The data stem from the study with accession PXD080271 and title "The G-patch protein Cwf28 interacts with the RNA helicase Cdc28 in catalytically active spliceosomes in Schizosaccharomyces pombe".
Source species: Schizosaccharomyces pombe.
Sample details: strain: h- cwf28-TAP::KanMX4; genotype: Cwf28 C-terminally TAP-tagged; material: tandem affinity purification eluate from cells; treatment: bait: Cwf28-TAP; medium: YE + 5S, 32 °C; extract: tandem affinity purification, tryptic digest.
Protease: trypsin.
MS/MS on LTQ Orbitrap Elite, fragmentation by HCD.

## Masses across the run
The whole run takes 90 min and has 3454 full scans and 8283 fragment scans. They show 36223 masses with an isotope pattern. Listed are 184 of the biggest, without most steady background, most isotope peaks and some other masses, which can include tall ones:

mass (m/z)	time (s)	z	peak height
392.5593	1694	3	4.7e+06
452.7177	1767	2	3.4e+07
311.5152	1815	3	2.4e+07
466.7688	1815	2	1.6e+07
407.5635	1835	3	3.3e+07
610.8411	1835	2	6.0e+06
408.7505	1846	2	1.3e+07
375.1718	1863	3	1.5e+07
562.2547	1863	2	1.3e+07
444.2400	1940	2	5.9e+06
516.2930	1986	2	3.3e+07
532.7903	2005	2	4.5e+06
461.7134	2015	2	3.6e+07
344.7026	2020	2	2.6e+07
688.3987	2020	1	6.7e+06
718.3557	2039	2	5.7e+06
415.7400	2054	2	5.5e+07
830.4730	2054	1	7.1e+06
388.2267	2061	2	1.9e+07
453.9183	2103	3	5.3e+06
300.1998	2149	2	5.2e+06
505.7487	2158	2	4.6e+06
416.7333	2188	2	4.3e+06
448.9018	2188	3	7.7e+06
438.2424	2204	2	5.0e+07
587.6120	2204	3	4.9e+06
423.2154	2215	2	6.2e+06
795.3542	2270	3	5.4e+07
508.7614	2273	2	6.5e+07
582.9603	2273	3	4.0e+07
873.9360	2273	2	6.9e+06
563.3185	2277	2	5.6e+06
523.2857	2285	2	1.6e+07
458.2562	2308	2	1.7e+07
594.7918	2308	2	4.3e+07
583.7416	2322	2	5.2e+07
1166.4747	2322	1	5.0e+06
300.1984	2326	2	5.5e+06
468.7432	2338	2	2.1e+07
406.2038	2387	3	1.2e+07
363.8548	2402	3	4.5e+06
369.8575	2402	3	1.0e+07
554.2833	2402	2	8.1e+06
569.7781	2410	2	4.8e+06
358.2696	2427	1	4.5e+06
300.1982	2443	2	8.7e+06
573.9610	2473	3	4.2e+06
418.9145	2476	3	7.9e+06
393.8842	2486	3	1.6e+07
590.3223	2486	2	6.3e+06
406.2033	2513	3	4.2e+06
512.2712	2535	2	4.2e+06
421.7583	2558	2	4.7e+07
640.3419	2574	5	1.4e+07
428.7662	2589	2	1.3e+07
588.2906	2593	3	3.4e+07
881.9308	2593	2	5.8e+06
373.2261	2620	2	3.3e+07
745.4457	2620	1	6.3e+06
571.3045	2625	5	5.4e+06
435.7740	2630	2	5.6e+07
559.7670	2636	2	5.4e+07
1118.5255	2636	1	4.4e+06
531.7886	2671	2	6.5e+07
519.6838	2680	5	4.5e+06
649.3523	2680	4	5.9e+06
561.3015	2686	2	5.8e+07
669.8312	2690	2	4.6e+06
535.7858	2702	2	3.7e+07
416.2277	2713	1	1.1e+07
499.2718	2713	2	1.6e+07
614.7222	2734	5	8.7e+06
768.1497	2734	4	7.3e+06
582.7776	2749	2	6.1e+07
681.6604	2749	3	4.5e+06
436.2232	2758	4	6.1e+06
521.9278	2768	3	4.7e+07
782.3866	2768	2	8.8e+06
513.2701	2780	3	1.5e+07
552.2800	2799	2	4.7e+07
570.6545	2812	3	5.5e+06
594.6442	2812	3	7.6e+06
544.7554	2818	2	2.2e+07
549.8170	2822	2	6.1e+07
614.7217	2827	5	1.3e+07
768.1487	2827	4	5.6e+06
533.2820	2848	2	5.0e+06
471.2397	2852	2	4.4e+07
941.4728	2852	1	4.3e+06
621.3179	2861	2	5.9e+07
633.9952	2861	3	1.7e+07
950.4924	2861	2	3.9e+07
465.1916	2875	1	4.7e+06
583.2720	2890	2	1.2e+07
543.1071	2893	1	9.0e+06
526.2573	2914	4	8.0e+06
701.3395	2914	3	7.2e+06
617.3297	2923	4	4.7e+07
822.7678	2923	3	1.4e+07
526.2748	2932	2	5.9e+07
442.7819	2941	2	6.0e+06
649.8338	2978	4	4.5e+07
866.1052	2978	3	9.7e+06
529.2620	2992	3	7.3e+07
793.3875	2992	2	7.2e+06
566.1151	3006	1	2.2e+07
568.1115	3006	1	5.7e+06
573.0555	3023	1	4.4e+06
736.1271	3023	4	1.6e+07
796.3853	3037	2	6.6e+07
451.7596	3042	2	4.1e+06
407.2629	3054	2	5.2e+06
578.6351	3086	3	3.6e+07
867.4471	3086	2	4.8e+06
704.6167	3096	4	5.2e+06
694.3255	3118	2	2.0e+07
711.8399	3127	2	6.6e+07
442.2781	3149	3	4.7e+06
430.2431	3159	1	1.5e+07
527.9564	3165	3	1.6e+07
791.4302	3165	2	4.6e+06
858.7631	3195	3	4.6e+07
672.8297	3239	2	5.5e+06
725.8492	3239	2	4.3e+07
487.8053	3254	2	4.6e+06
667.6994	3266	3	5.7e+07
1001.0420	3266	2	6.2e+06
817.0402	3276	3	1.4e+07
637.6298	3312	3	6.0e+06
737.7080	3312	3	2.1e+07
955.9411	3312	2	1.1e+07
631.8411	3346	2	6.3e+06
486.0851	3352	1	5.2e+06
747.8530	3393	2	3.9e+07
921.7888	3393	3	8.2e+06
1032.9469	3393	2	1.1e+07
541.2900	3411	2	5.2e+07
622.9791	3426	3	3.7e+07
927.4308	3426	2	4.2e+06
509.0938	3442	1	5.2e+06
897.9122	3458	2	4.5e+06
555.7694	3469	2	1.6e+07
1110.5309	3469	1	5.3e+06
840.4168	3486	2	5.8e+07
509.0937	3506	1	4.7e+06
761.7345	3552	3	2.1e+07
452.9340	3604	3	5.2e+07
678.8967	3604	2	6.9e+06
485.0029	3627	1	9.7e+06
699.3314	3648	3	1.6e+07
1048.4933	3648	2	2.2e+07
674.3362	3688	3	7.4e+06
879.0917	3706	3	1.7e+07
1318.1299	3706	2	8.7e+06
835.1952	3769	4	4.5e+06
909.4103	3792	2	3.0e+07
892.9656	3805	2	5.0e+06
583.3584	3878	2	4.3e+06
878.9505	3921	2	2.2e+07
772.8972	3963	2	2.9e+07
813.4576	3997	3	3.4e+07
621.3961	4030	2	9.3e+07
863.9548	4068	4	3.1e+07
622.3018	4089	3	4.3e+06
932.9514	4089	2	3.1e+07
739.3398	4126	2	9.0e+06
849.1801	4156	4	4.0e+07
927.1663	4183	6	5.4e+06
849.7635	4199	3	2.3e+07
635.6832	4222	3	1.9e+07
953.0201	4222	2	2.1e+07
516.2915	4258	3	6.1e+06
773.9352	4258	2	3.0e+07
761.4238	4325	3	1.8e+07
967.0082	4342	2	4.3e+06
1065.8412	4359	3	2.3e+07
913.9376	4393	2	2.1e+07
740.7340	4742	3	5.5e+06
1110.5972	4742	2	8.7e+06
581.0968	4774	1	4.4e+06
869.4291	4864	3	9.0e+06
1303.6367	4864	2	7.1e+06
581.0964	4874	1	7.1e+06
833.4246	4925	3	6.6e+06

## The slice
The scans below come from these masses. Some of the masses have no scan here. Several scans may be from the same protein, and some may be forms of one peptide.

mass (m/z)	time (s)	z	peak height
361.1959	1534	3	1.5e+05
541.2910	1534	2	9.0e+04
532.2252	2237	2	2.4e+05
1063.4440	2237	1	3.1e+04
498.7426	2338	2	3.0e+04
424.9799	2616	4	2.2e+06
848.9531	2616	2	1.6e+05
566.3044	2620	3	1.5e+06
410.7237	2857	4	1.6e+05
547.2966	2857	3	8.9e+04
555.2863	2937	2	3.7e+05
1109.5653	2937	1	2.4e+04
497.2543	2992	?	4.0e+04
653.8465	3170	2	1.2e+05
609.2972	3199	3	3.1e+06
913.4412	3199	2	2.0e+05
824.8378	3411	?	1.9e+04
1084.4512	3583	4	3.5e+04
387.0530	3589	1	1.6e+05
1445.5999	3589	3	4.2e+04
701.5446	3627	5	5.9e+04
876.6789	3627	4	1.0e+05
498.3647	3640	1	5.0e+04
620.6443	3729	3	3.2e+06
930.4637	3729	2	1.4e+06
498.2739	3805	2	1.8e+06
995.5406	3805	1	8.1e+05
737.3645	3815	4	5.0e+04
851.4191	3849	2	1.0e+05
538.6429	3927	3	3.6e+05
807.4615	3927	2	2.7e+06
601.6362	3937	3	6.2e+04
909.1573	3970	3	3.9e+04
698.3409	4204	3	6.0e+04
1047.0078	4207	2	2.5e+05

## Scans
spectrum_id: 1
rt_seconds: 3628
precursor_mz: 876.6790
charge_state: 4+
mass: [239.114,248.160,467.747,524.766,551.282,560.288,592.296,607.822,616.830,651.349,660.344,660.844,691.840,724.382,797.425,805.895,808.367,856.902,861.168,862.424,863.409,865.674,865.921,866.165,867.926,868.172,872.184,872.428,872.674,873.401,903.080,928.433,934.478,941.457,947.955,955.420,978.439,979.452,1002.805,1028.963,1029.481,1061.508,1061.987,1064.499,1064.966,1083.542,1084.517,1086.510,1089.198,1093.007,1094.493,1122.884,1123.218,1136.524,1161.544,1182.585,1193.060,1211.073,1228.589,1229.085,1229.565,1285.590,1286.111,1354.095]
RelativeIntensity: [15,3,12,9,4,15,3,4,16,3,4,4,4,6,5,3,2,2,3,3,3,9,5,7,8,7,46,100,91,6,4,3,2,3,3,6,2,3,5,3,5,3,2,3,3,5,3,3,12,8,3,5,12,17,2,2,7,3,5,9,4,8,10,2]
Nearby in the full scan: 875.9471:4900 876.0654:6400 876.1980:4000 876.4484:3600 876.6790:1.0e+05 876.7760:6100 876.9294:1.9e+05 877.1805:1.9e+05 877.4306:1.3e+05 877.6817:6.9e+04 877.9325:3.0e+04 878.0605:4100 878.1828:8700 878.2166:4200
Fragment assignments: [(239.114, "b2"), (248.160, "y2"), (467.747, "b8++"), (524.766, "b9++"), (551.282, "b10-H2O++"), (560.288, "b10++"), (592.296, "y5"), (607.822, "b11-H2O++"), (616.830, "b11++"), (651.349, "b12-H2O++"), (660.344, "b12++"), (660.844, "b12++ isotope"), (691.840, "y12++"), (724.382, "b14++"), (797.425, "b7"), (805.895, "y14++"), (808.367, "y7"), (863.409, "y15++"), (872.184, "p-H2O++++"), (872.428, "p-NH3++++"), (872.674, "p-NH3++++ isotope"), (903.080, "y25+++"), (934.478, "b8"), (955.420, "y8"), (978.439, "y17++"), (1028.963, "y18++"), (1061.508, "b20++"), (1064.499, "y19++"), (1083.542, "y9"), (1089.198, "y30+++"), (1093.007, "y20++"), (1122.884, "y31+++"), (1123.218, "y31+++ isotope"), (1136.524, "y21++"), (1161.544, "b22++"), (1182.585, "y10"), (1193.060, "y22++"), (1211.073, "b23++"), (1228.589, "y23++"), (1229.085, "y23++ isotope"), (1285.590, "y24++")]
Peptide: HTFIANLHNALSGATTEDLDEAVKFSEQSETK (almost certain)
Source protein: Elongator complex protein 3 (elp3, O14023)

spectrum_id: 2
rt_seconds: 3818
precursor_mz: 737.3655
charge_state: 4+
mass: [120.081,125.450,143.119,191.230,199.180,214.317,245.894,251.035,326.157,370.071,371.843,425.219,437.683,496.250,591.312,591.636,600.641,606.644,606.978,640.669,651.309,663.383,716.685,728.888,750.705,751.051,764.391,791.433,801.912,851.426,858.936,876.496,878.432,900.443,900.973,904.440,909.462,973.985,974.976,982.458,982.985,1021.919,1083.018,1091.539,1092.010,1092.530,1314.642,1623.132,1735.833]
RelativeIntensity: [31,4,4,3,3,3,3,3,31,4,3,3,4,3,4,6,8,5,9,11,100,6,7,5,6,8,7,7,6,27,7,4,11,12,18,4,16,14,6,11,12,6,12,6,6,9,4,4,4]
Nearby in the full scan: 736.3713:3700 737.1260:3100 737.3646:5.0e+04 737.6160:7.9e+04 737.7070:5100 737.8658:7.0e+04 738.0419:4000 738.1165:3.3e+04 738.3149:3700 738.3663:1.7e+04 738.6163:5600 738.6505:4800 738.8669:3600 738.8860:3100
Fragment assignments: [(120.081, "F immonium"), (326.157, "y5++"), (425.219, "y3"), (496.250, "b5"), (606.644, "b17+++"), (606.978, "b17+++ isotope"), (651.309, "y5"), (764.391, "y6"), (801.912, "b14++"), (851.426, "y7"), (858.936, "b16++"), (900.443, "b17-H2O++"), (909.462, "b17++"), (973.985, "b18-H2O++"), (982.458, "y8"), (982.985, "b18++"), (1083.018, "b20-H2O++"), (1092.010, "b20++")]
Peptide: SLGHTVDKVEYIIM(ox)GGTFMSLPESYR (highly likely)
Source protein: Elongator complex protein 3 (elp3, O14023)

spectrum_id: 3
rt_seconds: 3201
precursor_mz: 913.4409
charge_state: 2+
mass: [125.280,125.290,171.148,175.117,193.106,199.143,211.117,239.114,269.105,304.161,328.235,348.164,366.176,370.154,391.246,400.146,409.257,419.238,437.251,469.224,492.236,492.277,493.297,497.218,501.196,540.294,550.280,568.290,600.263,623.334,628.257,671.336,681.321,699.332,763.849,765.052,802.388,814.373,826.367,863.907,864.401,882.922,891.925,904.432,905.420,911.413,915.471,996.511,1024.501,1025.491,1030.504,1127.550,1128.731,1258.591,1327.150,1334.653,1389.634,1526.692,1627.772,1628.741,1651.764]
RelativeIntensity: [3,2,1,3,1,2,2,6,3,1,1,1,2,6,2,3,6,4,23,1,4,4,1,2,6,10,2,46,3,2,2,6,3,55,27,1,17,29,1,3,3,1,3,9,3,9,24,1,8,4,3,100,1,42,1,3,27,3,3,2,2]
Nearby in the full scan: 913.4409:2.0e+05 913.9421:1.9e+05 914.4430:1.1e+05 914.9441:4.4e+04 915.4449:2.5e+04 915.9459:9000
Fragment assignments: [(171.148, "a2"), (175.117, "y1"), (199.143, "b2"), (211.117, "internal TH-CO"), (239.114, "internal TH"), (269.105, "internal HM"), (304.161, "y2"), (370.154, "internal THM"), (400.146, "internal HMM"), (409.257, "a4"), (419.238, "b4-H2O"), (437.251, "b4"), (469.224, "internal VTHM"), (501.196, "internal THMM"), (540.294, "a5"), (550.280, "b5-H2O"), (568.290, "b5"), (671.336, "a6"), (681.321, "b6-H2O"), (699.332, "b6"), (763.849, "y13++"), (802.388, "y7"), (814.373, "y14++"), (863.907, "y15++"), (864.401, "y15++ isotope"), (904.432, "p-H2O++"), (911.413, "b8"), (915.471, "y8"), (1024.501, "b9"), (1030.504, "y9"), (1127.550, "y10"), (1258.591, "y11"), (1334.653, "b12"), (1389.634, "y12"), (1526.692, "y13"), (1651.764, "b15")]
Peptide: VVTHMMPDLPNVGMER (almost certain)
Source protein: Elongator complex protein 3 (elp3, O14023)

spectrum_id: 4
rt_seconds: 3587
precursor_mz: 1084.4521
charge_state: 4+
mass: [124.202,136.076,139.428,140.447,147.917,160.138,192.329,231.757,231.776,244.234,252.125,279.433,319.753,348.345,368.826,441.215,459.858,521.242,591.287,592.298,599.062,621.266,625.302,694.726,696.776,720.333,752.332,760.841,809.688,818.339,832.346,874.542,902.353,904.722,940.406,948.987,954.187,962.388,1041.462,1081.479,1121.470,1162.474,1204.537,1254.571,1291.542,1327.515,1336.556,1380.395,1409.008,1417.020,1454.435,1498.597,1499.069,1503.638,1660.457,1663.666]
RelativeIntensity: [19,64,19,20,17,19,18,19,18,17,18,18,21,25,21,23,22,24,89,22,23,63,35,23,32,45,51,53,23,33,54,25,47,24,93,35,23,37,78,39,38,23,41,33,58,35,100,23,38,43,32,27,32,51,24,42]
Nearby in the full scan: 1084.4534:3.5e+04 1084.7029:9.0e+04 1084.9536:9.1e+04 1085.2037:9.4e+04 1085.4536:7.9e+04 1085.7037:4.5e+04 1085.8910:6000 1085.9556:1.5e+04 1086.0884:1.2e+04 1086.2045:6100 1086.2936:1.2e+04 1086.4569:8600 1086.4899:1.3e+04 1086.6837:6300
Fragment assignments: [(136.076, "Y immonium"), (521.242, "y9++"), (591.287, "y5"), (621.266, "b11++"), (720.333, "y6"), (752.332, "b13++"), (760.841, "y13++"), (832.346, "b14++"), (940.406, "y8"), (1041.462, "y9"), (1081.479, "b10"), (1204.537, "y10"), (1291.542, "y11"), (1336.556, "y24++"), (1503.638, "b13"), (1663.666, "b14")]
Peptide: C(cam)PHIAMTGNVC(cam)VYC(cam)PGGPDSDFEYSTQSYTGYEPTSMR (highly likely)
Source protein: Elongator complex protein 3 (elp3, O14023)

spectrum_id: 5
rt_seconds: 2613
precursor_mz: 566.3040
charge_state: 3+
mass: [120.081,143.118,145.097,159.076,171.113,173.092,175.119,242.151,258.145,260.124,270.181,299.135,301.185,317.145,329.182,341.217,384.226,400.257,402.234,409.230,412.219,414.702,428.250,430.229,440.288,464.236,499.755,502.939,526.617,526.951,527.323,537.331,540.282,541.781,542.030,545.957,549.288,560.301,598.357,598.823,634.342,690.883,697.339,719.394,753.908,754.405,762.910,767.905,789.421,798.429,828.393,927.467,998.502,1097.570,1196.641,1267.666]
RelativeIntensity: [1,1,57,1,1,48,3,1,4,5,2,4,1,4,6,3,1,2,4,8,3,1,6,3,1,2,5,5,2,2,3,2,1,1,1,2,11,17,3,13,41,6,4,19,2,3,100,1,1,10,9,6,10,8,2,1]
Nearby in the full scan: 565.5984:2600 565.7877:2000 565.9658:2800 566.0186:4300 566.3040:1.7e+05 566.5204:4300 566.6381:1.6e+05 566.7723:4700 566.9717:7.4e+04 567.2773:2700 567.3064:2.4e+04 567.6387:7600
Fragment assignments: [(143.118, "internal GI-CO"), (145.097, "a2"), (159.076, "internal AS"), (171.113, "internal GI"), (173.092, "b2"), (175.119, "y1"), (242.151, "internal GIA"), (258.145, "internal SGI"), (260.124, "b3"), (270.181, "internal AVV"), (299.135, "b4-H2O"), (317.145, "b4"), (329.182, "internal ASGI"), (341.217, "internal GIAV"), (402.234, "a5"), (409.230, "y3"), (412.219, "b5-H2O"), (414.702, "y6++"), (430.229, "b5"), (464.236, "y7++"), (499.755, "y8++"), (549.288, "y9++"), (560.301, "p-H2O+++"), (598.823, "y10++"), (634.342, "y11++"), (690.883, "y12++"), (719.394, "y13++"), (753.908, "y14-H2O++"), (754.405, "y14-H2O++ isotope"), (762.910, "y14++"), (789.421, "y15-H2O++"), (798.429, "y15++"), (828.393, "y6"), (927.467, "y7"), (998.502, "y8"), (1097.570, "y9"), (1196.641, "y10"), (1267.666, "y11")]
Peptide: TASGIAVVAVMC(cam)KPHR (almost certain)
Source protein: Elongator complex protein 3 (elp3, O14023)

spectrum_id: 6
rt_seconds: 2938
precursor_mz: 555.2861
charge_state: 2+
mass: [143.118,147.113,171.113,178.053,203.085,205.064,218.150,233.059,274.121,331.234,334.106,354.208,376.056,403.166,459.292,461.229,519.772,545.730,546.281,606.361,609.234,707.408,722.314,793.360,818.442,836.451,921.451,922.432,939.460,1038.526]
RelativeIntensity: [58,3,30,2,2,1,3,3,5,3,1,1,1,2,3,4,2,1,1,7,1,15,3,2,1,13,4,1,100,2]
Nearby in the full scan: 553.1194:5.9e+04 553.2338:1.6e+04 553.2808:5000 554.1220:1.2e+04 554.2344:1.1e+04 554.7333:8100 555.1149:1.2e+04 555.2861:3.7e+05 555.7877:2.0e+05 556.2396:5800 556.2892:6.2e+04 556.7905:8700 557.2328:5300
Fragment assignments: [(143.118, "a2"), (147.113, "y1"), (171.113, "b2"), (203.085, "internal VC"), (205.064, "internal CE-CO"), (218.150, "y2"), (233.059, "internal CE"), (274.121, "b3"), (331.234, "y3"), (334.106, "internal CET"), (354.208, "y6++"), (403.166, "b4"), (459.292, "y4"), (461.229, "y8-H2O++"), (519.772, "y9++"), (546.281, "p-H2O++"), (606.361, "y5"), (707.408, "y6"), (818.442, "y7-H2O"), (836.451, "y7"), (921.451, "y8-H2O"), (922.432, "y8-NH3"), (939.460, "y8"), (1038.526, "y9")]
Peptide: AVCETFQLAK (almost certain)
Source protein: Elongator complex protein 3 (elp3, O14023)

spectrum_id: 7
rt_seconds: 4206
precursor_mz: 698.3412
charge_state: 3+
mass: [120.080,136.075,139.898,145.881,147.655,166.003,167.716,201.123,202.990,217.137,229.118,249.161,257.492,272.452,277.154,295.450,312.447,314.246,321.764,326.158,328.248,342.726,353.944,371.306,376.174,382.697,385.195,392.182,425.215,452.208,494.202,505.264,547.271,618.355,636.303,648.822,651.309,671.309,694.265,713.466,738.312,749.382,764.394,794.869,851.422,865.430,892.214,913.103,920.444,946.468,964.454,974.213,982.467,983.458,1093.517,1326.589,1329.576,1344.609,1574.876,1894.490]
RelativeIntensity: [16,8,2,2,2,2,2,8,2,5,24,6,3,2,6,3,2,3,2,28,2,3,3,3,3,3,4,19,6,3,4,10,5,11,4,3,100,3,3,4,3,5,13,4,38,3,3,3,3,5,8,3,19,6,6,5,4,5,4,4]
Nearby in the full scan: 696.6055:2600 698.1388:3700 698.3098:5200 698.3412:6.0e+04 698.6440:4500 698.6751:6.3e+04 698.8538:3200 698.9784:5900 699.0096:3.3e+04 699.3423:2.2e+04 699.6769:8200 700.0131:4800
Against scan 2, the neutral mass is about 853.43 Da lighter. Shared peaks include that scan's y3, y5, y5++, y6, y7 and y8.
Fragment assignments: [(120.080, "F immonium"), (136.075, "Y immonium"), (201.123, "a2"), (229.118, "b2"), (249.161, "internal YI-CO"), (277.154, "internal YI"), (326.158, "y5++"), (382.697, "y6++"), (392.182, "b3"), (425.215, "y3"), (505.264, "b4"), (618.355, "b5"), (651.309, "y5"), (749.382, "b6"), (764.394, "y6"), (794.869, "y14++"), (851.422, "y7"), (946.468, "b9-H2O"), (964.454, "y8-H2O"), (982.467, "y8"), (1344.609, "y12")]
Peptide: VEYIIMGGTFMSLPESYR (almost certain)
Source protein: Elongator complex protein 3 (elp3, O14023)

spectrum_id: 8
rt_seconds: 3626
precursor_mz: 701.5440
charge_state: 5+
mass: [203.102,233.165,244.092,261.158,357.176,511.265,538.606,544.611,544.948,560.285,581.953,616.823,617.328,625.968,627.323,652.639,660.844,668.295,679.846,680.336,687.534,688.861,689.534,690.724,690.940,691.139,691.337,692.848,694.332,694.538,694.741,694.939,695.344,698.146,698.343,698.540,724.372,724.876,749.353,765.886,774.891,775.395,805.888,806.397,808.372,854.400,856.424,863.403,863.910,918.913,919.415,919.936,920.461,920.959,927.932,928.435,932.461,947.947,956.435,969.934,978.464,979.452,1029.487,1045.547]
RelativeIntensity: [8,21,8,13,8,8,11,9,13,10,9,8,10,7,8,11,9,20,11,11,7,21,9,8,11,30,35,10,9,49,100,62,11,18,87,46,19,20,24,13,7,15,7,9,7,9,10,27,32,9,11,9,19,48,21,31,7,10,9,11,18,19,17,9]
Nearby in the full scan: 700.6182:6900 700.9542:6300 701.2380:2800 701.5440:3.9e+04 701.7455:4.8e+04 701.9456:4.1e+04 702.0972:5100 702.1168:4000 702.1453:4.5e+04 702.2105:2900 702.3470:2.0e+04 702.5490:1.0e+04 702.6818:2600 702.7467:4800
Same neutral mass as scan 1, at another charge and at about the same time. The peaks in common include that scan's b10++, b11++, b14++, y7, y14++ and y15++.
Fragment assignments: [(560.285, "b10++"), (616.823, "b11++"), (617.328, "b11++ isotope"), (627.323, "y11++"), (652.639, "y17+++"), (679.846, "b13-H2O++"), (680.336, "b13-NH3++"), (688.861, "b13++"), (698.146, "p-NH3^5"), (724.372, "b14++"), (724.876, "b14++ isotope"), (749.353, "y13++"), (765.886, "b15-H2O++"), (774.891, "b15++"), (805.888, "y14++"), (808.372, "y7"), (854.400, "y15-H2O++"), (863.403, "y15++"), (863.910, "y15++ isotope"), (918.913, "y16-H2O++"), (919.415, "y16-NH3++"), (927.932, "y16++"), (928.435, "y16++ isotope"), (969.934, "y17-NH3++"), (978.464, "y17++")]
Peptide: HTFIANLHNALSGATTEDLDEAVKFSEQSETK (highly likely)
Source protein: Elongator complex protein 3 (elp3, O14023)

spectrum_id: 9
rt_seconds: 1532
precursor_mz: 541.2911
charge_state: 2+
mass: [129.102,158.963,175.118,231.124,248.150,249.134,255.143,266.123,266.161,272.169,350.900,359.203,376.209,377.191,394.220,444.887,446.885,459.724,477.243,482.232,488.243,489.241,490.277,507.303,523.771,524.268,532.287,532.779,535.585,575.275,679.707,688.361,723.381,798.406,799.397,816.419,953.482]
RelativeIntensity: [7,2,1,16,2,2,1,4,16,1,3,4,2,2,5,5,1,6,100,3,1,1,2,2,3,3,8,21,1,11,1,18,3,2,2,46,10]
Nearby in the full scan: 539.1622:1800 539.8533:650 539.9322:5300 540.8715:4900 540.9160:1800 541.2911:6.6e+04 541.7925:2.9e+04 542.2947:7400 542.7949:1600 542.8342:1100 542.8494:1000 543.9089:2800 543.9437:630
Fragment assignments: [(175.118, "y1"), (248.150, "b2-H2O"), (249.134, "b2-NH3"), (255.143, "y2-NH3"), (266.123, "internal HQ"), (266.161, "b2"), (272.169, "y2"), (359.203, "y3"), (376.209, "b3-H2O"), (377.191, "b3-NH3"), (394.220, "b3"), (477.243, "y8++"), (488.243, "y4"), (490.277, "b4-NH3"), (507.303, "b4"), (532.287, "p-H2O++"), (532.779, "p-NH3++"), (575.275, "y5"), (688.361, "y6"), (723.381, "b6"), (798.406, "y7-H2O"), (799.397, "y7-NH3"), (816.419, "y7"), (953.482, "y8")]
Peptide: KHQLSESPR (almost certain)
Source protein: Elongator complex protein 3 (elp3, O14023)

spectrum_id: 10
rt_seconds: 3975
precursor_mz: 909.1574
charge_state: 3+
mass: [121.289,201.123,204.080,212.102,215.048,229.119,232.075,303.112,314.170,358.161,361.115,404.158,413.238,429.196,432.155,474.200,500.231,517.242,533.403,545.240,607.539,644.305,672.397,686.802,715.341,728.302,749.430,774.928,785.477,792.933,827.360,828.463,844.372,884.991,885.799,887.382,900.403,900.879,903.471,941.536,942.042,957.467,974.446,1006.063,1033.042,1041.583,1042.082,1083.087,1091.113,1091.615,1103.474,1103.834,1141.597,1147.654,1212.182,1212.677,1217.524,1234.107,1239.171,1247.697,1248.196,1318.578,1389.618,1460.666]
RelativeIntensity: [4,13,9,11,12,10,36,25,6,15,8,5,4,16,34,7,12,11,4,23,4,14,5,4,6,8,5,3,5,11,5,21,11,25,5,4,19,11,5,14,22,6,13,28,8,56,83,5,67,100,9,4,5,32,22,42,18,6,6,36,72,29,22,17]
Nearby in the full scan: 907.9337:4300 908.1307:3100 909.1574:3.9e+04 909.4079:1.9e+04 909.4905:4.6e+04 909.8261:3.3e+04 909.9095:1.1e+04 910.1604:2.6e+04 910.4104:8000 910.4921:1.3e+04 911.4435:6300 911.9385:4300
Fragment assignments: [(204.080, "a2"), (232.075, "b2"), (303.112, "b3"), (314.170, "internal AEI"), (361.115, "internal C(cam)AE"), (404.158, "a4"), (413.238, "internal AEIV"), (432.155, "b4"), (474.200, "internal C(cam)AEI"), (517.242, "a5"), (545.240, "b5"), (644.305, "b6"), (672.397, "y6"), (715.341, "b7"), (749.430, "y13++"), (785.477, "y7"), (792.933, "y14++"), (828.463, "y15++"), (844.372, "b8"), (884.991, "y16++"), (903.471, "p-NH3+++"), (941.536, "y17++"), (942.042, "y17++ isotope"), (957.467, "b9"), (1006.063, "y18++"), (1041.583, "y19++"), (1042.082, "y19++ isotope"), (1091.113, "y20++"), (1091.615, "y20++ isotope"), (1141.597, "b11"), (1147.654, "y21++"), (1212.182, "y22++"), (1212.677, "y22++ isotope"), (1239.171, "y23-NH3++"), (1247.697, "y23++"), (1248.196, "y23++ isotope")]
Peptide: AC(cam)AEIVAELIASENQNKVINLNALK (almost certain)
Source protein: Elongator complex protein 3 (elp3, O14023)

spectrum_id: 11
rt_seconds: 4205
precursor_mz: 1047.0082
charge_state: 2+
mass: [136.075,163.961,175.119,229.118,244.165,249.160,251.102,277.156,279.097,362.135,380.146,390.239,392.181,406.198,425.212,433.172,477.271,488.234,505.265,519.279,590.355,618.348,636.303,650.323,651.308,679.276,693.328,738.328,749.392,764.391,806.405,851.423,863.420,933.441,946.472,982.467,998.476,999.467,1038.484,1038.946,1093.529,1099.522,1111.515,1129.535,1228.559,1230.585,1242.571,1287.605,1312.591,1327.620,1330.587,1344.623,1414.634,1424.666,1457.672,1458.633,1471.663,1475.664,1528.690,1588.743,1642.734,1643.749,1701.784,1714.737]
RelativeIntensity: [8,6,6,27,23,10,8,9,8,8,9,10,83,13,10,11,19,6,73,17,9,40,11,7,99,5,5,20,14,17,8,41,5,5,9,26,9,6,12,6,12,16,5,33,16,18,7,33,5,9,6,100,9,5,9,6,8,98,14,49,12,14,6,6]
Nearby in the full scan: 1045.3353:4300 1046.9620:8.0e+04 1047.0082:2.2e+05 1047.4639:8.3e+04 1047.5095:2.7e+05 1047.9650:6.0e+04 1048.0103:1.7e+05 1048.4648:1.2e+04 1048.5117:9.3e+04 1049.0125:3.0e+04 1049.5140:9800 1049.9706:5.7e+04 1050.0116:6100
The same neutral mass as scan 7, in a different charge state and at about the same time. Recurring here: that scan's b5, b6, y3, y5, y6, y7, y8 and y12.
Fragment assignments: [(136.075, "Y immonium"), (175.119, "y1"), (229.118, "b2"), (249.160, "internal YI-CO"), (251.102, "internal SY"), (277.156, "internal YI"), (390.239, "internal YII"), (392.181, "b3"), (406.198, "internal EYI"), (425.212, "y3"), (477.271, "a4"), (505.265, "b4"), (519.279, "internal EYII"), (590.355, "a5"), (618.348, "b5"), (651.308, "y5"), (738.328, "y13++"), (749.392, "b6"), (764.391, "y6"), (806.405, "b7"), (851.423, "y7"), (863.420, "b8"), (946.472, "b9-H2O"), (982.467, "y8"), (1038.484, "p-NH3++"), (1093.529, "b10-H2O"), (1111.515, "y9-H2O"), (1129.535, "y9"), (1230.585, "y10"), (1242.571, "b11"), (1287.605, "y11"), (1344.623, "y12"), (1457.672, "y13-H2O"), (1458.633, "y13-NH3"), (1475.664, "y13"), (1588.743, "y14")]
Peptide: VEYIIMGGTFMSLPESYR (almost certain)
Source protein: Elongator complex protein 3 (elp3, O14023)
Probably mixed in: DYTANGGWETFLSYEDPK (2+, m/z 1046.96): y2 244.165, b2 279.097, b3 380.146, y4 488.234, y8 998.476, y9 1099.522, y12 1471.663, y13 1528.690, y14 1642.734

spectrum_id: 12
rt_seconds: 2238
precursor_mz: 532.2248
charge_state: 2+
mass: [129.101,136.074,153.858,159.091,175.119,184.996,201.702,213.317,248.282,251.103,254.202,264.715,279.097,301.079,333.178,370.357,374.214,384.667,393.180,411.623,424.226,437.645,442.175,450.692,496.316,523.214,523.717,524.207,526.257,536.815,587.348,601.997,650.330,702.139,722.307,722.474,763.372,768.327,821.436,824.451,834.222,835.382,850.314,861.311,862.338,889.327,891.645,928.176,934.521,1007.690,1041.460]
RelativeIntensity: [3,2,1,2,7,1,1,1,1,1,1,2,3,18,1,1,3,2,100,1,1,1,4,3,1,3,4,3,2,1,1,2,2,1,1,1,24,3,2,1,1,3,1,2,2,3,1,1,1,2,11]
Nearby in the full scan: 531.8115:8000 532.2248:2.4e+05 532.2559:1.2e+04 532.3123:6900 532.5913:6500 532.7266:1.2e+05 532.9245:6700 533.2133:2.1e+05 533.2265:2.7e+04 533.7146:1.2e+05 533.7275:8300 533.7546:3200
Fragment assignments: [(136.074, "Y immonium"), (175.119, "y1"), (301.079, "b2"), (374.214, "y3"), (450.692, "y7++"), (523.717, "p-NH3++"), (763.372, "y6"), (889.327, "b7")]
Peptide: YDPYEQAR with a sodium ion in place of a proton (+21.982 Da); the site is not settled (highly likely)
Source protein: Elongator complex protein 3 (elp3, O14023)

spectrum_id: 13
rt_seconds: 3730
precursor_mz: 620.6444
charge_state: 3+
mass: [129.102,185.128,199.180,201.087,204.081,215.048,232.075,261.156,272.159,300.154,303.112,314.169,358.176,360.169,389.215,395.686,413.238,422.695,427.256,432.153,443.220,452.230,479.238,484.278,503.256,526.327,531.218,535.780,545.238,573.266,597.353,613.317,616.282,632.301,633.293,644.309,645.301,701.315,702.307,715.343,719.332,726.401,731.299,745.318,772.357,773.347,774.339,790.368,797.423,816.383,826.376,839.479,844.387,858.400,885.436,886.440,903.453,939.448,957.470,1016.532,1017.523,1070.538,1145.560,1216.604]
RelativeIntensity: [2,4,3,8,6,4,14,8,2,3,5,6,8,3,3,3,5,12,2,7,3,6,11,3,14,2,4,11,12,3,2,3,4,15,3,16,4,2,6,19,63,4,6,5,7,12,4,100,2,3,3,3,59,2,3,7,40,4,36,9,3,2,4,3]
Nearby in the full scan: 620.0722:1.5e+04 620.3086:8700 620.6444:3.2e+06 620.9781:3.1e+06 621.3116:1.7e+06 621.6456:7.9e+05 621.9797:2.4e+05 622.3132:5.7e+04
Against scan 10, the neutral mass is about 865.54 Da lighter. Recurring here: scan 10's b2, b3, b4, b5, b6, b7, b8 and b9. Moved by the same mass, divided by the ion's charge: scan 10's y14++ to 360.169 (y6++ here), y15++ to 395.686 (y7++ here), y16++ to 452.230 (y8++ here).
Fragment assignments: [(129.102, "y1-H2O"), (185.128, "internal IA"), (201.087, "internal AE"), (204.081, "a2"), (232.075, "b2"), (261.156, "y2"), (272.159, "internal IAS"), (300.154, "internal VAE"), (303.112, "b3"), (314.169, "internal AEI"), (360.169, "y6++"), (389.215, "y3"), (395.686, "y7++"), (413.238, "internal AEIV"), (427.256, "internal AELI"), (432.153, "b4"), (443.220, "y8-H2O++"), (452.230, "y8++"), (503.256, "y4"), (545.238, "b5"), (632.301, "y5"), (644.309, "b6"), (701.315, "y6-H2O"), (702.307, "y6-NH3"), (715.343, "b7"), (719.332, "y6"), (772.357, "y7-H2O"), (773.347, "y7-NH3"), (790.368, "y7"), (826.376, "b8-H2O"), (844.387, "b8"), (885.436, "y8-H2O"), (903.453, "y8"), (957.470, "b9"), (1016.532, "y9"), (1216.604, "y11")]
Peptide: AC(cam)AEIVAELIASENQNK (almost certain)
Source protein: Elongator complex protein 3 (elp3, O14023)

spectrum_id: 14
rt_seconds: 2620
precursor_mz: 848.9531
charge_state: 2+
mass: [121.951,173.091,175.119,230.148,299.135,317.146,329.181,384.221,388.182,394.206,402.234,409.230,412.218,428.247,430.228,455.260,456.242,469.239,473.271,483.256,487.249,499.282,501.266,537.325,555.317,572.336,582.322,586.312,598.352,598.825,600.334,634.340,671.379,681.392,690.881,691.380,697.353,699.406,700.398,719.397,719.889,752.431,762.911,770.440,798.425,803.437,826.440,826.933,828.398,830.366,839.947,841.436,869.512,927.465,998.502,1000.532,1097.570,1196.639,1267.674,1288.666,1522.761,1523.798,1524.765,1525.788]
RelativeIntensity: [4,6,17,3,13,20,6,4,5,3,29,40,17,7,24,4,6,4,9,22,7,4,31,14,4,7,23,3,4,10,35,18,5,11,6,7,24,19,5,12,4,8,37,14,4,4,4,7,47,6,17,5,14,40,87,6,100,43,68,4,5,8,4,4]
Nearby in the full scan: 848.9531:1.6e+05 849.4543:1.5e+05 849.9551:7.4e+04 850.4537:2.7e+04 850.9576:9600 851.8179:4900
Same neutral mass as scan 5, at another charge and at about the same time. Recurring here: that scan's y10, y10++, y11, y11++, y12++, y13++, y14++ and y15++.
Fragment assignments: [(173.091, "b2"), (175.119, "y1"), (299.135, "b4-H2O"), (317.146, "b4"), (329.181, "internal ASGI"), (402.234, "a5"), (409.230, "y3"), (412.218, "b5-H2O"), (430.228, "b5"), (473.271, "a6"), (483.256, "b6-H2O"), (501.266, "b6"), (537.325, "y4"), (572.336, "a7"), (582.322, "b7-H2O"), (598.825, "y10++"), (600.334, "b7"), (634.340, "y11++"), (681.392, "b8-H2O"), (690.881, "y12++"), (691.380, "y12++ isotope"), (697.353, "y5"), (699.406, "b8"), (719.397, "y13++"), (752.431, "b9-H2O"), (762.911, "y14++"), (770.440, "b9"), (798.425, "y15++"), (828.398, "y6"), (839.947, "p-H2O++"), (869.512, "b10"), (927.465, "y7"), (998.502, "y8"), (1097.570, "y9"), (1196.639, "y10"), (1267.674, "y11"), (1288.666, "b13")]
Peptide: TASGIAVVAVMC(cam)KPHR (almost certain)
Source protein: Elongator complex protein 3 (elp3, O14023)

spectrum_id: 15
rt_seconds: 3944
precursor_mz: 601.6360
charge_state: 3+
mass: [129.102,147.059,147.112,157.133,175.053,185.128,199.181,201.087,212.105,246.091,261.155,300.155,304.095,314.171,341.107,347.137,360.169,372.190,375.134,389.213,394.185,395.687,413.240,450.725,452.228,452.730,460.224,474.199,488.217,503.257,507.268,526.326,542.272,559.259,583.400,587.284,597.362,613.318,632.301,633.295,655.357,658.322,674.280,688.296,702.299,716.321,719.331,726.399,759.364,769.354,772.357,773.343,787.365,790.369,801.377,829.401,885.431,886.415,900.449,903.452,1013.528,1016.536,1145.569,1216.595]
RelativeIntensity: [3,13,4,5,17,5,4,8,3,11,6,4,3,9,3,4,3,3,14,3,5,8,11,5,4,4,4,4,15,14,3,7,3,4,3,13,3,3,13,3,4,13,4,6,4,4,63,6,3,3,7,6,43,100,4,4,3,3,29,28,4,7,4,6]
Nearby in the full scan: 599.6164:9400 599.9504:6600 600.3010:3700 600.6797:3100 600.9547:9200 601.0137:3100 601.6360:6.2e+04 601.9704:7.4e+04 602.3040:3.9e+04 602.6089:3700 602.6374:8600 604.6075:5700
Against scan 13, the neutral mass is about 57.03 Da lighter. Shared peaks include that scan's y5, y6, y6++, y7, y7++, y8, y8++ and y9. Moved by the same mass: that scan's b2 to 175.053, b3 to 246.091, b4 to 375.134, b5 to 488.217, b6 to 587.284.
Fragment assignments: [(129.102, "y1-H2O"), (147.059, "a2"), (147.112, "y1"), (157.133, "internal IA-CO"), (175.053, "b2"), (185.128, "internal IA"), (201.087, "internal AE"), (246.091, "b3"), (261.155, "y2"), (300.155, "internal VAE"), (304.095, "internal CAE"), (314.171, "internal AEI"), (347.137, "a4"), (360.169, "y6++"), (372.190, "y3-NH3"), (375.134, "b4"), (389.213, "y3"), (395.687, "y7++"), (413.240, "internal AEIV"), (452.228, "y8++"), (452.730, "y8++ isotope"), (460.224, "a5"), (488.217, "b5"), (503.257, "y4"), (587.284, "b6"), (632.301, "y5"), (658.322, "b7"), (702.299, "y6-NH3"), (719.331, "y6"), (769.354, "b8-H2O"), (772.357, "y7-H2O"), (773.343, "y7-NH3"), (787.365, "b8"), (790.369, "y7"), (900.449, "b9"), (903.452, "y8"), (1013.528, "b10"), (1016.536, "y9"), (1145.569, "y10")]
Peptide: ACAEIVAELIASENQNK (almost certain)
Source protein: Elongator complex protein 3 (elp3, O14023)

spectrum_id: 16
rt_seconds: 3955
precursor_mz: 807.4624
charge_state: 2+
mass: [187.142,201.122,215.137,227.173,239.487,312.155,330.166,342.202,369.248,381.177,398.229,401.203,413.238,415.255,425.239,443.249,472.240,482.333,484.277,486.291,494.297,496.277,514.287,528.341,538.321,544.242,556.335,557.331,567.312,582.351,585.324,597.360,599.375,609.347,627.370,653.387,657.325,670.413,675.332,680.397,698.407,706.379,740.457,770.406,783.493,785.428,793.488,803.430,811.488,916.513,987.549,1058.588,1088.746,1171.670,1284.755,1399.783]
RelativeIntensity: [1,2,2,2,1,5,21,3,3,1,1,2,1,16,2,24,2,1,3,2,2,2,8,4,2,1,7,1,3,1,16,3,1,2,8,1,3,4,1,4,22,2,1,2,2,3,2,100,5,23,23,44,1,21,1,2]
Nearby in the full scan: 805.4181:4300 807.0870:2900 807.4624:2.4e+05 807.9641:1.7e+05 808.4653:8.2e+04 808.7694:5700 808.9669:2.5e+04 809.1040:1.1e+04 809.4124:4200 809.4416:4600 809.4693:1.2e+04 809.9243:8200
Fragment assignments: [(187.142, "a2"), (215.137, "b2"), (312.155, "b3-H2O"), (330.166, "b3"), (342.202, "internal DII"), (369.248, "internal IIAA"), (381.177, "internal PPDA"), (413.238, "internal DIIA"), (415.255, "a4"), (425.239, "b4-H2O"), (443.249, "b4"), (494.297, "y4"), (528.341, "a5"), (538.321, "b5-H2O"), (544.242, "internal PPDAY"), (556.335, "b5"), (599.375, "a6"), (627.370, "b6"), (657.325, "internal PPDAYL"), (670.413, "a7"), (680.397, "b7-H2O"), (698.407, "b7"), (706.379, "y6"), (783.493, "a8"), (793.488, "b8-H2O"), (803.430, "y7"), (811.488, "b8"), (916.513, "y8"), (987.549, "y9"), (1058.588, "y10"), (1171.670, "y11"), (1284.755, "y12"), (1399.783, "y13")]
Peptide: LTDIIAAIPPDAYLK (almost certain)
Source protein: Elongator complex protein 3 (elp3, O14023)

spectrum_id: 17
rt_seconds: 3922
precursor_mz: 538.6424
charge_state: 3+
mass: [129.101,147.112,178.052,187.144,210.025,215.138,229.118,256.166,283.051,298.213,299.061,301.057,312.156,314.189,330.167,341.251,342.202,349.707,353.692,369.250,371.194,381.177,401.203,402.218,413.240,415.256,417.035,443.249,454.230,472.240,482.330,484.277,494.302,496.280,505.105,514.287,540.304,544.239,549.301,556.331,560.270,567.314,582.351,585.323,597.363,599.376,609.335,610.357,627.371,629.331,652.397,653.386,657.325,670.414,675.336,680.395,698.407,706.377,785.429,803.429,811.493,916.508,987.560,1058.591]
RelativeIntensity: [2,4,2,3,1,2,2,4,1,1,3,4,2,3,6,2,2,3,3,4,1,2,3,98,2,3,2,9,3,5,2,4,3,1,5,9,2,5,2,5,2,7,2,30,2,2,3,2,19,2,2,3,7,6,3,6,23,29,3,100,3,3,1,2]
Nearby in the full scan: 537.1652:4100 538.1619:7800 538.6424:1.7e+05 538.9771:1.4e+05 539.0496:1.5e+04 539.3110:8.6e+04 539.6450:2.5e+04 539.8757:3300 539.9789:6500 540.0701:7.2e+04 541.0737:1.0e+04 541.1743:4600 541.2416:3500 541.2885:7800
Same neutral mass as scan 16, in a different charge state. Recurring here: that scan's b7, b8, y4, y6, y7, y8, y9 and y10.
Fragment assignments: [(129.101, "y1-H2O"), (147.112, "y1"), (187.144, "a2"), (215.138, "b2"), (229.118, "internal DI"), (256.166, "internal IAA"), (298.213, "internal IIA"), (312.156, "b3-H2O"), (330.167, "b3"), (342.202, "internal DII"), (353.692, "y6++"), (369.250, "internal IIAA"), (381.177, "internal PPDA"), (402.218, "y7++"), (413.240, "internal DIIA"), (415.256, "a4"), (443.249, "b4"), (494.302, "y4"), (544.239, "internal PPDAY"), (556.331, "b5"), (560.270, "internal PDAYL"), (599.376, "a6"), (627.371, "b6"), (657.325, "internal PPDAYL"), (670.414, "a7"), (680.395, "b7-H2O"), (698.407, "b7"), (706.377, "y6"), (803.429, "y7"), (811.493, "b8"), (916.508, "y8"), (987.560, "y9"), (1058.591, "y10")]
Peptide: LTDIIAAIPPDAYLK (almost certain)
Source protein: Elongator complex protein 3 (elp3, O14023)

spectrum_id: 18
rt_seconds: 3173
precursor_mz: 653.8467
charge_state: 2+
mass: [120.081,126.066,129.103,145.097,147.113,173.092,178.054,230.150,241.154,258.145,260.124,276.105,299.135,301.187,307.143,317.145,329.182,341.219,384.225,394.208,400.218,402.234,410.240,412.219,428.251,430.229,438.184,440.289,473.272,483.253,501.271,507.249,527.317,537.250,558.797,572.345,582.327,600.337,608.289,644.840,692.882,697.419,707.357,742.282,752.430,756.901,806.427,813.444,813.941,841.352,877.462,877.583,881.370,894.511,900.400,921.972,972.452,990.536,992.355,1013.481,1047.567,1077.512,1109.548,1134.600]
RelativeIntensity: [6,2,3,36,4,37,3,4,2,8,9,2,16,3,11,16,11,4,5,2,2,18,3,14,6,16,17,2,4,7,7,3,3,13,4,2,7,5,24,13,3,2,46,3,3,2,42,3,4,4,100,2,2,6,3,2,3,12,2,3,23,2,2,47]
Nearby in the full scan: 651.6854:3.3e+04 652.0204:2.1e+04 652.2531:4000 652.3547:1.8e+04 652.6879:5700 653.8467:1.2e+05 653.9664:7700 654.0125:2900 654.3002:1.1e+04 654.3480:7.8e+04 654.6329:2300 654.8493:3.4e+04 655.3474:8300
Against scan 5, the neutral mass is about 390.21 Da lighter. Shared peaks include scan 5's b2, b3, b4 and b5. Moved by the same mass: scan 5's y6 to 438.184 (y3 here), y7 to 537.250 (y4 here), y8 to 608.289 (y5 here), y9 to 707.357 (y6 here), y10 to 806.427 (y7 here).
Fragment assignments: [(129.103, "y1-H2O"), (145.097, "a2"), (147.113, "y1"), (173.092, "b2"), (258.145, "internal SGI"), (260.124, "b3"), (299.135, "b4-H2O"), (307.143, "y2"), (317.145, "b4"), (329.182, "internal ASGI"), (341.219, "internal GIAV"), (402.234, "a5"), (412.219, "b5-H2O"), (430.229, "b5"), (438.184, "y3"), (473.272, "a6"), (483.253, "b6-H2O"), (501.271, "b6"), (537.250, "y4"), (558.797, "y11-H2O++"), (582.327, "b7-H2O"), (600.337, "b7"), (608.289, "y5"), (644.840, "p-H2O++"), (707.357, "y6"), (752.430, "b9-H2O"), (806.427, "y7"), (877.462, "y8"), (1047.567, "y10"), (1134.600, "y11")]
Peptide: TASGIAVVAVMC(cam)K (almost certain)
Source protein: Elongator complex protein 3 (elp3, O14023)

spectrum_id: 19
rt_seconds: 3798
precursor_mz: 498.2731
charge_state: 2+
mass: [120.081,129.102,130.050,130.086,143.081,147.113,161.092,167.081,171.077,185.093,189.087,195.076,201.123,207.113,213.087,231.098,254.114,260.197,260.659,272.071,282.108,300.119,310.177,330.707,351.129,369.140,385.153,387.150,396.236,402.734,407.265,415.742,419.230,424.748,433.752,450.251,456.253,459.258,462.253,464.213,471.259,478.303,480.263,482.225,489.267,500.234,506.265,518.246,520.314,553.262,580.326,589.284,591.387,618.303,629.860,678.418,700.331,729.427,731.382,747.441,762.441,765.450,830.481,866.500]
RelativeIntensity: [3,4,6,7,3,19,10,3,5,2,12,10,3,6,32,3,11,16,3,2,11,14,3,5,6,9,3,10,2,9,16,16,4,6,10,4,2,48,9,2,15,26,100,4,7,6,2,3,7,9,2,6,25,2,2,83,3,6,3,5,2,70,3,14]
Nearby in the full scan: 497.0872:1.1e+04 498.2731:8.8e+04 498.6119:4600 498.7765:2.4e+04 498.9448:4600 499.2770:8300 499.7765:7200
Fragment assignments: [(120.081, "F immonium"), (129.102, "y1-H2O"), (130.050, "b1"), (130.086, "y1-NH3"), (147.113, "y1"), (161.092, "internal TS-CO"), (171.077, "internal TS-H2O"), (189.087, "internal TS"), (201.123, "internal SL"), (213.087, "b2-H2O"), (231.098, "b2"), (260.197, "y2"), (300.119, "b3-H2O"), (330.707, "y6-H2O++"), (387.150, "b4-H2O"), (407.265, "y3"), (419.230, "internal SLAF"), (424.748, "y8-H2O++"), (433.752, "y8++"), (478.303, "y4"), (489.267, "p-H2O++"), (500.234, "b5-H2O"), (518.246, "b5"), (589.284, "b6"), (591.387, "y5"), (678.418, "y6"), (747.441, "y7-H2O"), (765.450, "y7"), (866.500, "y8")]
Peptide: (ac)-STSSLAFLK (almost certain)
Source protein: Elongator complex protein 3 (elp3, O14023)

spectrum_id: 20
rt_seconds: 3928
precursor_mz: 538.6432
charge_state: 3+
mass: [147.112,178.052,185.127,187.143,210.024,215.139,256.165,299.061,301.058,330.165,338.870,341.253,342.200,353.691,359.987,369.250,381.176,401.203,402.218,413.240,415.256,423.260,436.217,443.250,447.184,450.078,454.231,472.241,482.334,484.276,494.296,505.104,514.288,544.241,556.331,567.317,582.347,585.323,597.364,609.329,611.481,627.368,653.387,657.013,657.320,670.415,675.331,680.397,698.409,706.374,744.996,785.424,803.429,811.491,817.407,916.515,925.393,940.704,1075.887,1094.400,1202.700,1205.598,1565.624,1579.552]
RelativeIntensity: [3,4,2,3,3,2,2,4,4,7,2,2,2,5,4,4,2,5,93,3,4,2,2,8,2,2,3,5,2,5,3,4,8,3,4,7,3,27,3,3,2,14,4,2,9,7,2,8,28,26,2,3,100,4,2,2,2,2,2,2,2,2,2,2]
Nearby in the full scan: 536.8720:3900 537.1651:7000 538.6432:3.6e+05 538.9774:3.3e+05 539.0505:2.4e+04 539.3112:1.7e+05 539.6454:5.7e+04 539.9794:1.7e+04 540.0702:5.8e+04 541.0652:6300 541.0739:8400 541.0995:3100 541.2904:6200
The same precursor as scan 17 and at about the same time. The peaks in common include scan 17's b8, y1, y4, y6, y6++, y7, y7++ and y8.
Fragment assignments: [(147.112, "y1"), (185.127, "internal IA"), (187.143, "a2"), (215.139, "b2"), (256.165, "internal IAA"), (330.165, "b3"), (342.200, "internal DII"), (353.691, "y6++"), (369.250, "internal IIAA"), (381.176, "internal PPDA"), (402.218, "y7++"), (413.240, "internal DIIA"), (415.256, "a4"), (423.260, "y3"), (443.250, "b4"), (447.184, "internal PDAY"), (494.296, "y4"), (544.241, "internal PPDAY"), (556.331, "b5"), (609.329, "y5"), (627.368, "b6"), (657.320, "internal PPDAYL"), (670.415, "a7"), (680.397, "b7-H2O"), (698.409, "b7"), (706.374, "y6"), (785.424, "y7-H2O"), (803.429, "y7"), (811.491, "b8"), (916.515, "y8")]
Peptide: LTDIIAAIPPDAYLK (almost certain)
Source protein: Elongator complex protein 3 (elp3, O14023)

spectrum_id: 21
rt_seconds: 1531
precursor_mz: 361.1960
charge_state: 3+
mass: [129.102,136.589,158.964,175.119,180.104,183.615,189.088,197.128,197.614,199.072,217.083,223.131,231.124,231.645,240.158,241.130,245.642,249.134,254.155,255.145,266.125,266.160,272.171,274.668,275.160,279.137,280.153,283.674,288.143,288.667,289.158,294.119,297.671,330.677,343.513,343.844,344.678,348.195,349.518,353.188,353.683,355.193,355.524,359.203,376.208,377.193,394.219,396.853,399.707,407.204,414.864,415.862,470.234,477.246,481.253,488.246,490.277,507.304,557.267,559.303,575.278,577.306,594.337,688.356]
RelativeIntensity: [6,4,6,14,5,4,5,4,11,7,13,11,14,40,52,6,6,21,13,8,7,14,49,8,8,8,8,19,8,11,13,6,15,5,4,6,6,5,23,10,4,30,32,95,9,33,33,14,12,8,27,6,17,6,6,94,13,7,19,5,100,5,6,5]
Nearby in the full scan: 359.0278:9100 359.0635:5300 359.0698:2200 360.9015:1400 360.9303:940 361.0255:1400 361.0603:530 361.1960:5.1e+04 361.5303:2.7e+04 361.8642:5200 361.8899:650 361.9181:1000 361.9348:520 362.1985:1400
The same neutral mass as scan 9, at another charge and at about the same time. Shared peaks include scan 9's b4, y1, y2, y3, y4, y5, y6 and y8++.
Fragment assignments: [(136.589, "y2++"), (175.119, "y1"), (180.104, "y3++"), (189.088, "internal SE-CO"), (197.614, "b3++"), (199.072, "internal SE-H2O"), (217.083, "internal SE"), (245.642, "b4-NH3++"), (249.134, "b2-NH3"), (254.155, "b4++"), (255.145, "y2-NH3"), (266.125, "internal HQ"), (266.160, "b2"), (272.171, "y2"), (279.137, "y5-H2O++"), (288.143, "y5++"), (288.667, "b5-H2O++"), (289.158, "b5-NH3++"), (297.671, "b5++"), (353.188, "b6-H2O++"), (353.683, "b6-NH3++"), (355.193, "p-H2O+++"), (355.524, "p-NH3+++"), (359.203, "y3"), (376.208, "b3-H2O"), (377.193, "b3-NH3"), (394.219, "b3"), (399.707, "y7-H2O++"), (470.234, "y4-H2O"), (477.246, "y8++"), (488.246, "y4"), (490.277, "b4-NH3"), (507.304, "b4"), (557.267, "y5-H2O"), (575.278, "y5"), (577.306, "b5-NH3"), (594.337, "b5"), (688.356, "y6")]
Peptide: KHQLSESPR (almost certain)
Source protein: Elongator complex protein 3 (elp3, O14023)

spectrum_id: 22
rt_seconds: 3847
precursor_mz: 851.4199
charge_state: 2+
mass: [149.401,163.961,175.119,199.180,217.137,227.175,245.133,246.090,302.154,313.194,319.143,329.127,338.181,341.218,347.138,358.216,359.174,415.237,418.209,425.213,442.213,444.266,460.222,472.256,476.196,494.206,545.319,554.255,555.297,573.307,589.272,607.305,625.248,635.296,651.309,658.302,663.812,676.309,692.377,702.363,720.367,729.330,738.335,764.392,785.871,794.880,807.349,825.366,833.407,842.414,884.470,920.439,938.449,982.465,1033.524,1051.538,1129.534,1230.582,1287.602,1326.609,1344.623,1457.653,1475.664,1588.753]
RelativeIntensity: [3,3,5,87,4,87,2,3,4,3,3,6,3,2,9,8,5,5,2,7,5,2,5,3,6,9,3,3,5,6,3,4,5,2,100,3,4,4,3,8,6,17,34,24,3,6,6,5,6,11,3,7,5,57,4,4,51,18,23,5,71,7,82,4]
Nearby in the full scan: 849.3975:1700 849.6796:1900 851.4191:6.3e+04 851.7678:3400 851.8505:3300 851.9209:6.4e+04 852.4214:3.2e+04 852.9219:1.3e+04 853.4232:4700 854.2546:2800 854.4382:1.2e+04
Compared with scan 7, the neutral mass is about 391.18 Da lighter. Shared peaks include scan 7's y3, y5, y6, y8, y12 and y14++. Moved by the same mass: that scan's b5 to 227.175 (b2 here), b6 to 358.216 (b3 here).
Fragment assignments: [(175.119, "y1"), (199.180, "a2"), (217.137, "internal IM-CO"), (227.175, "b2"), (245.133, "internal IM"), (246.090, "internal MGG"), (302.154, "internal IMG"), (338.181, "y2"), (347.138, "internal MGGT"), (358.216, "b3"), (359.174, "internal IMGG"), (415.237, "b4"), (425.213, "y3"), (444.266, "a5"), (472.256, "b5"), (554.255, "y4"), (555.297, "b6-H2O"), (573.307, "b6"), (635.296, "y11-H2O++"), (651.309, "y5"), (663.812, "y12-H2O++"), (692.377, "a7"), (702.363, "b7-H2O"), (720.367, "b7"), (729.330, "y13-H2O++"), (738.335, "y13++"), (764.392, "y6"), (785.871, "y14-H2O++"), (794.880, "y14++"), (833.407, "b8-H2O"), (842.414, "p-H2O++"), (920.439, "b9-H2O"), (938.449, "b9"), (982.465, "y8"), (1033.524, "b10-H2O"), (1051.538, "b10"), (1129.534, "y9"), (1230.582, "y10"), (1287.602, "y11"), (1326.609, "y12-H2O"), (1344.623, "y12"), (1457.653, "y13-H2O"), (1475.664, "y13"), (1588.753, "y14")]
Peptide: IIMGGTFMSLPESYR (almost certain)
Source protein: Elongator complex protein 3 (elp3, O14023)

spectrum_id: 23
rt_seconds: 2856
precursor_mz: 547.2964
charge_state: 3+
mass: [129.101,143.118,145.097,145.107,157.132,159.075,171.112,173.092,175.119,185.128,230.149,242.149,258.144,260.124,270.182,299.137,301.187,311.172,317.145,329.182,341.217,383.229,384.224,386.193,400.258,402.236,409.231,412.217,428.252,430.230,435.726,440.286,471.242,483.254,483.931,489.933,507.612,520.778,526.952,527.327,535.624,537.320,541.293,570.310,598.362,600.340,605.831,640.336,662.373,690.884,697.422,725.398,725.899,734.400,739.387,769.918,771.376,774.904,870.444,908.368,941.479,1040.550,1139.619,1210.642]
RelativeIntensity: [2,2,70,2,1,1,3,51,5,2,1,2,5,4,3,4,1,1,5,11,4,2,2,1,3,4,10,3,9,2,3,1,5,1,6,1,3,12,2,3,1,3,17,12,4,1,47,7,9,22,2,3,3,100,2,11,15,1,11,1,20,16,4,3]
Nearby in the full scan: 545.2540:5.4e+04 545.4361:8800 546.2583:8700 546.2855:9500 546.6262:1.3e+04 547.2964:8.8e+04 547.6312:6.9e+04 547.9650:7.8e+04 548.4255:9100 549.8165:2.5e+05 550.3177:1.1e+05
Relative to scan 5, the neutral mass is about 57.02 Da lighter. The peaks in common include that scan's b2, b3, b4, b5, y1 and y3. Moved by the same mass, divided by the ion's charge: that scan's y6 to 771.376, y6++ to 386.193, y7 to 870.444, y7++ to 435.726, y8 to 941.479.
Fragment assignments: [(143.118, "internal GI-CO"), (145.097, "a2"), (157.132, "internal IA-CO"), (159.075, "internal AS"), (171.112, "internal GI"), (173.092, "b2"), (175.119, "y1"), (185.128, "internal IA"), (242.149, "internal GIA"), (258.144, "internal SGI"), (260.124, "b3"), (270.182, "internal AVV"), (299.137, "b4-H2O"), (317.145, "b4"), (329.182, "internal ASGI"), (341.217, "internal GIAV"), (386.193, "y6++"), (402.236, "a5"), (409.231, "y3"), (412.217, "b5-H2O"), (430.230, "b5"), (435.726, "y7++"), (471.242, "y8++"), (483.254, "b6-H2O"), (489.933, "y14+++"), (520.778, "y9++"), (537.320, "y4"), (541.293, "p-H2O+++"), (570.310, "y10++"), (600.340, "b7"), (605.831, "y11++"), (640.336, "y5"), (662.373, "y12++"), (690.884, "y13++"), (725.398, "y14-H2O++"), (725.899, "y14-H2O++ isotope"), (734.400, "y14++"), (769.918, "y15++"), (771.376, "y6"), (870.444, "y7"), (941.479, "y8"), (1040.550, "y9"), (1139.619, "y10"), (1210.642, "y11")]
Peptide: TASGIAVVAVMCKPHR (almost certain)
Source protein: Elongator complex protein 3 (elp3, O14023)

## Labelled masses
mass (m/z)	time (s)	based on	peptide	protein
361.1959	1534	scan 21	KHQLSESPR	elp3
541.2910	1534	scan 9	KHQLSESPR	elp3
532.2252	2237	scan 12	YDPYEQAR with a sodium ion in place of a proton (+21.982 Da) (unlocalised)	elp3
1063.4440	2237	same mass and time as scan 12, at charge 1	YDPYEQAR plus a sodium ion in place of a proton (+21.982 Da), site not determined	elp3
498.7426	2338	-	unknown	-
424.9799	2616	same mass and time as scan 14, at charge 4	TASGIAVVAVMC(cam)KPHR	elp3
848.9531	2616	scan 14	TASGIAVVAVMC(cam)KPHR	elp3
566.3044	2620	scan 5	TASGIAVVAVMC(cam)KPHR	elp3
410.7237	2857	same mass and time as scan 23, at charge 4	TASGIAVVAVMCKPHR	elp3
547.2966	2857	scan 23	TASGIAVVAVMCKPHR	elp3
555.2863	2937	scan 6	AVCETFQLAK	elp3
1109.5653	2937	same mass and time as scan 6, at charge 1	AVCETFQLAK	elp3
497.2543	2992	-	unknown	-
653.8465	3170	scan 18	TASGIAVVAVMC(cam)K	elp3
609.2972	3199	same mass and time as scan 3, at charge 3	VVTHMMPDLPNVGMER	elp3
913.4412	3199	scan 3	VVTHMMPDLPNVGMER	elp3
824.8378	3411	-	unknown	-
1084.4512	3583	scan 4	C(cam)PHIAMTGNVC(cam)VYC(cam)PGGPDSDFEYSTQSYTGYEPTSMR	elp3
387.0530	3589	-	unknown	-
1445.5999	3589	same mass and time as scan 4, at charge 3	C(cam)PHIAMTGNVC(cam)VYC(cam)PGGPDSDFEYSTQSYTGYEPTSMR	elp3
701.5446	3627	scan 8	HTFIANLHNALSGATTEDLDEAVKFSEQSETK	elp3
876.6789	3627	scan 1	HTFIANLHNALSGATTEDLDEAVKFSEQSETK	elp3
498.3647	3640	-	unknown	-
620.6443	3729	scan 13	AC(cam)AEIVAELIASENQNK	elp3
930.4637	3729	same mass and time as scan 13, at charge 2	AC(cam)AEIVAELIASENQNK	elp3
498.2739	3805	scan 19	(ac)-STSSLAFLK	elp3
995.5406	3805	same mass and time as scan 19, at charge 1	(ac)-STSSLAFLK	elp3
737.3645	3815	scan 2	SLGHTVDKVEYIIM(ox)GGTFMSLPESYR	elp3
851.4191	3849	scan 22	IIMGGTFMSLPESYR	elp3
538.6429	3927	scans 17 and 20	LTDIIAAIPPDAYLK	elp3
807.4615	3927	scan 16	LTDIIAAIPPDAYLK	elp3
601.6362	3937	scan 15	ACAEIVAELIASENQNK	elp3
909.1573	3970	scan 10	AC(cam)AEIVAELIASENQNKVINLNALK	elp3
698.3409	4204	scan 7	VEYIIMGGTFMSLPESYR	elp3
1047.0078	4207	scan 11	VEYIIMGGTFMSLPESYR	elp3

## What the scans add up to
- Scans 1, 2, 3, 4, 5, 6, 7, 8, 9, 10, 11, 12, 13, 14, 15, 16, 17, 18, 19, 20, 21, 22 and 23: 15 peptides of Elongator complex protein 3 (elp3, O14023). These scans cover residues 2-10, 13-37, 43-66, 80-133, 139-146, 154-211, 263-272 and 278-293 of its 544 residues.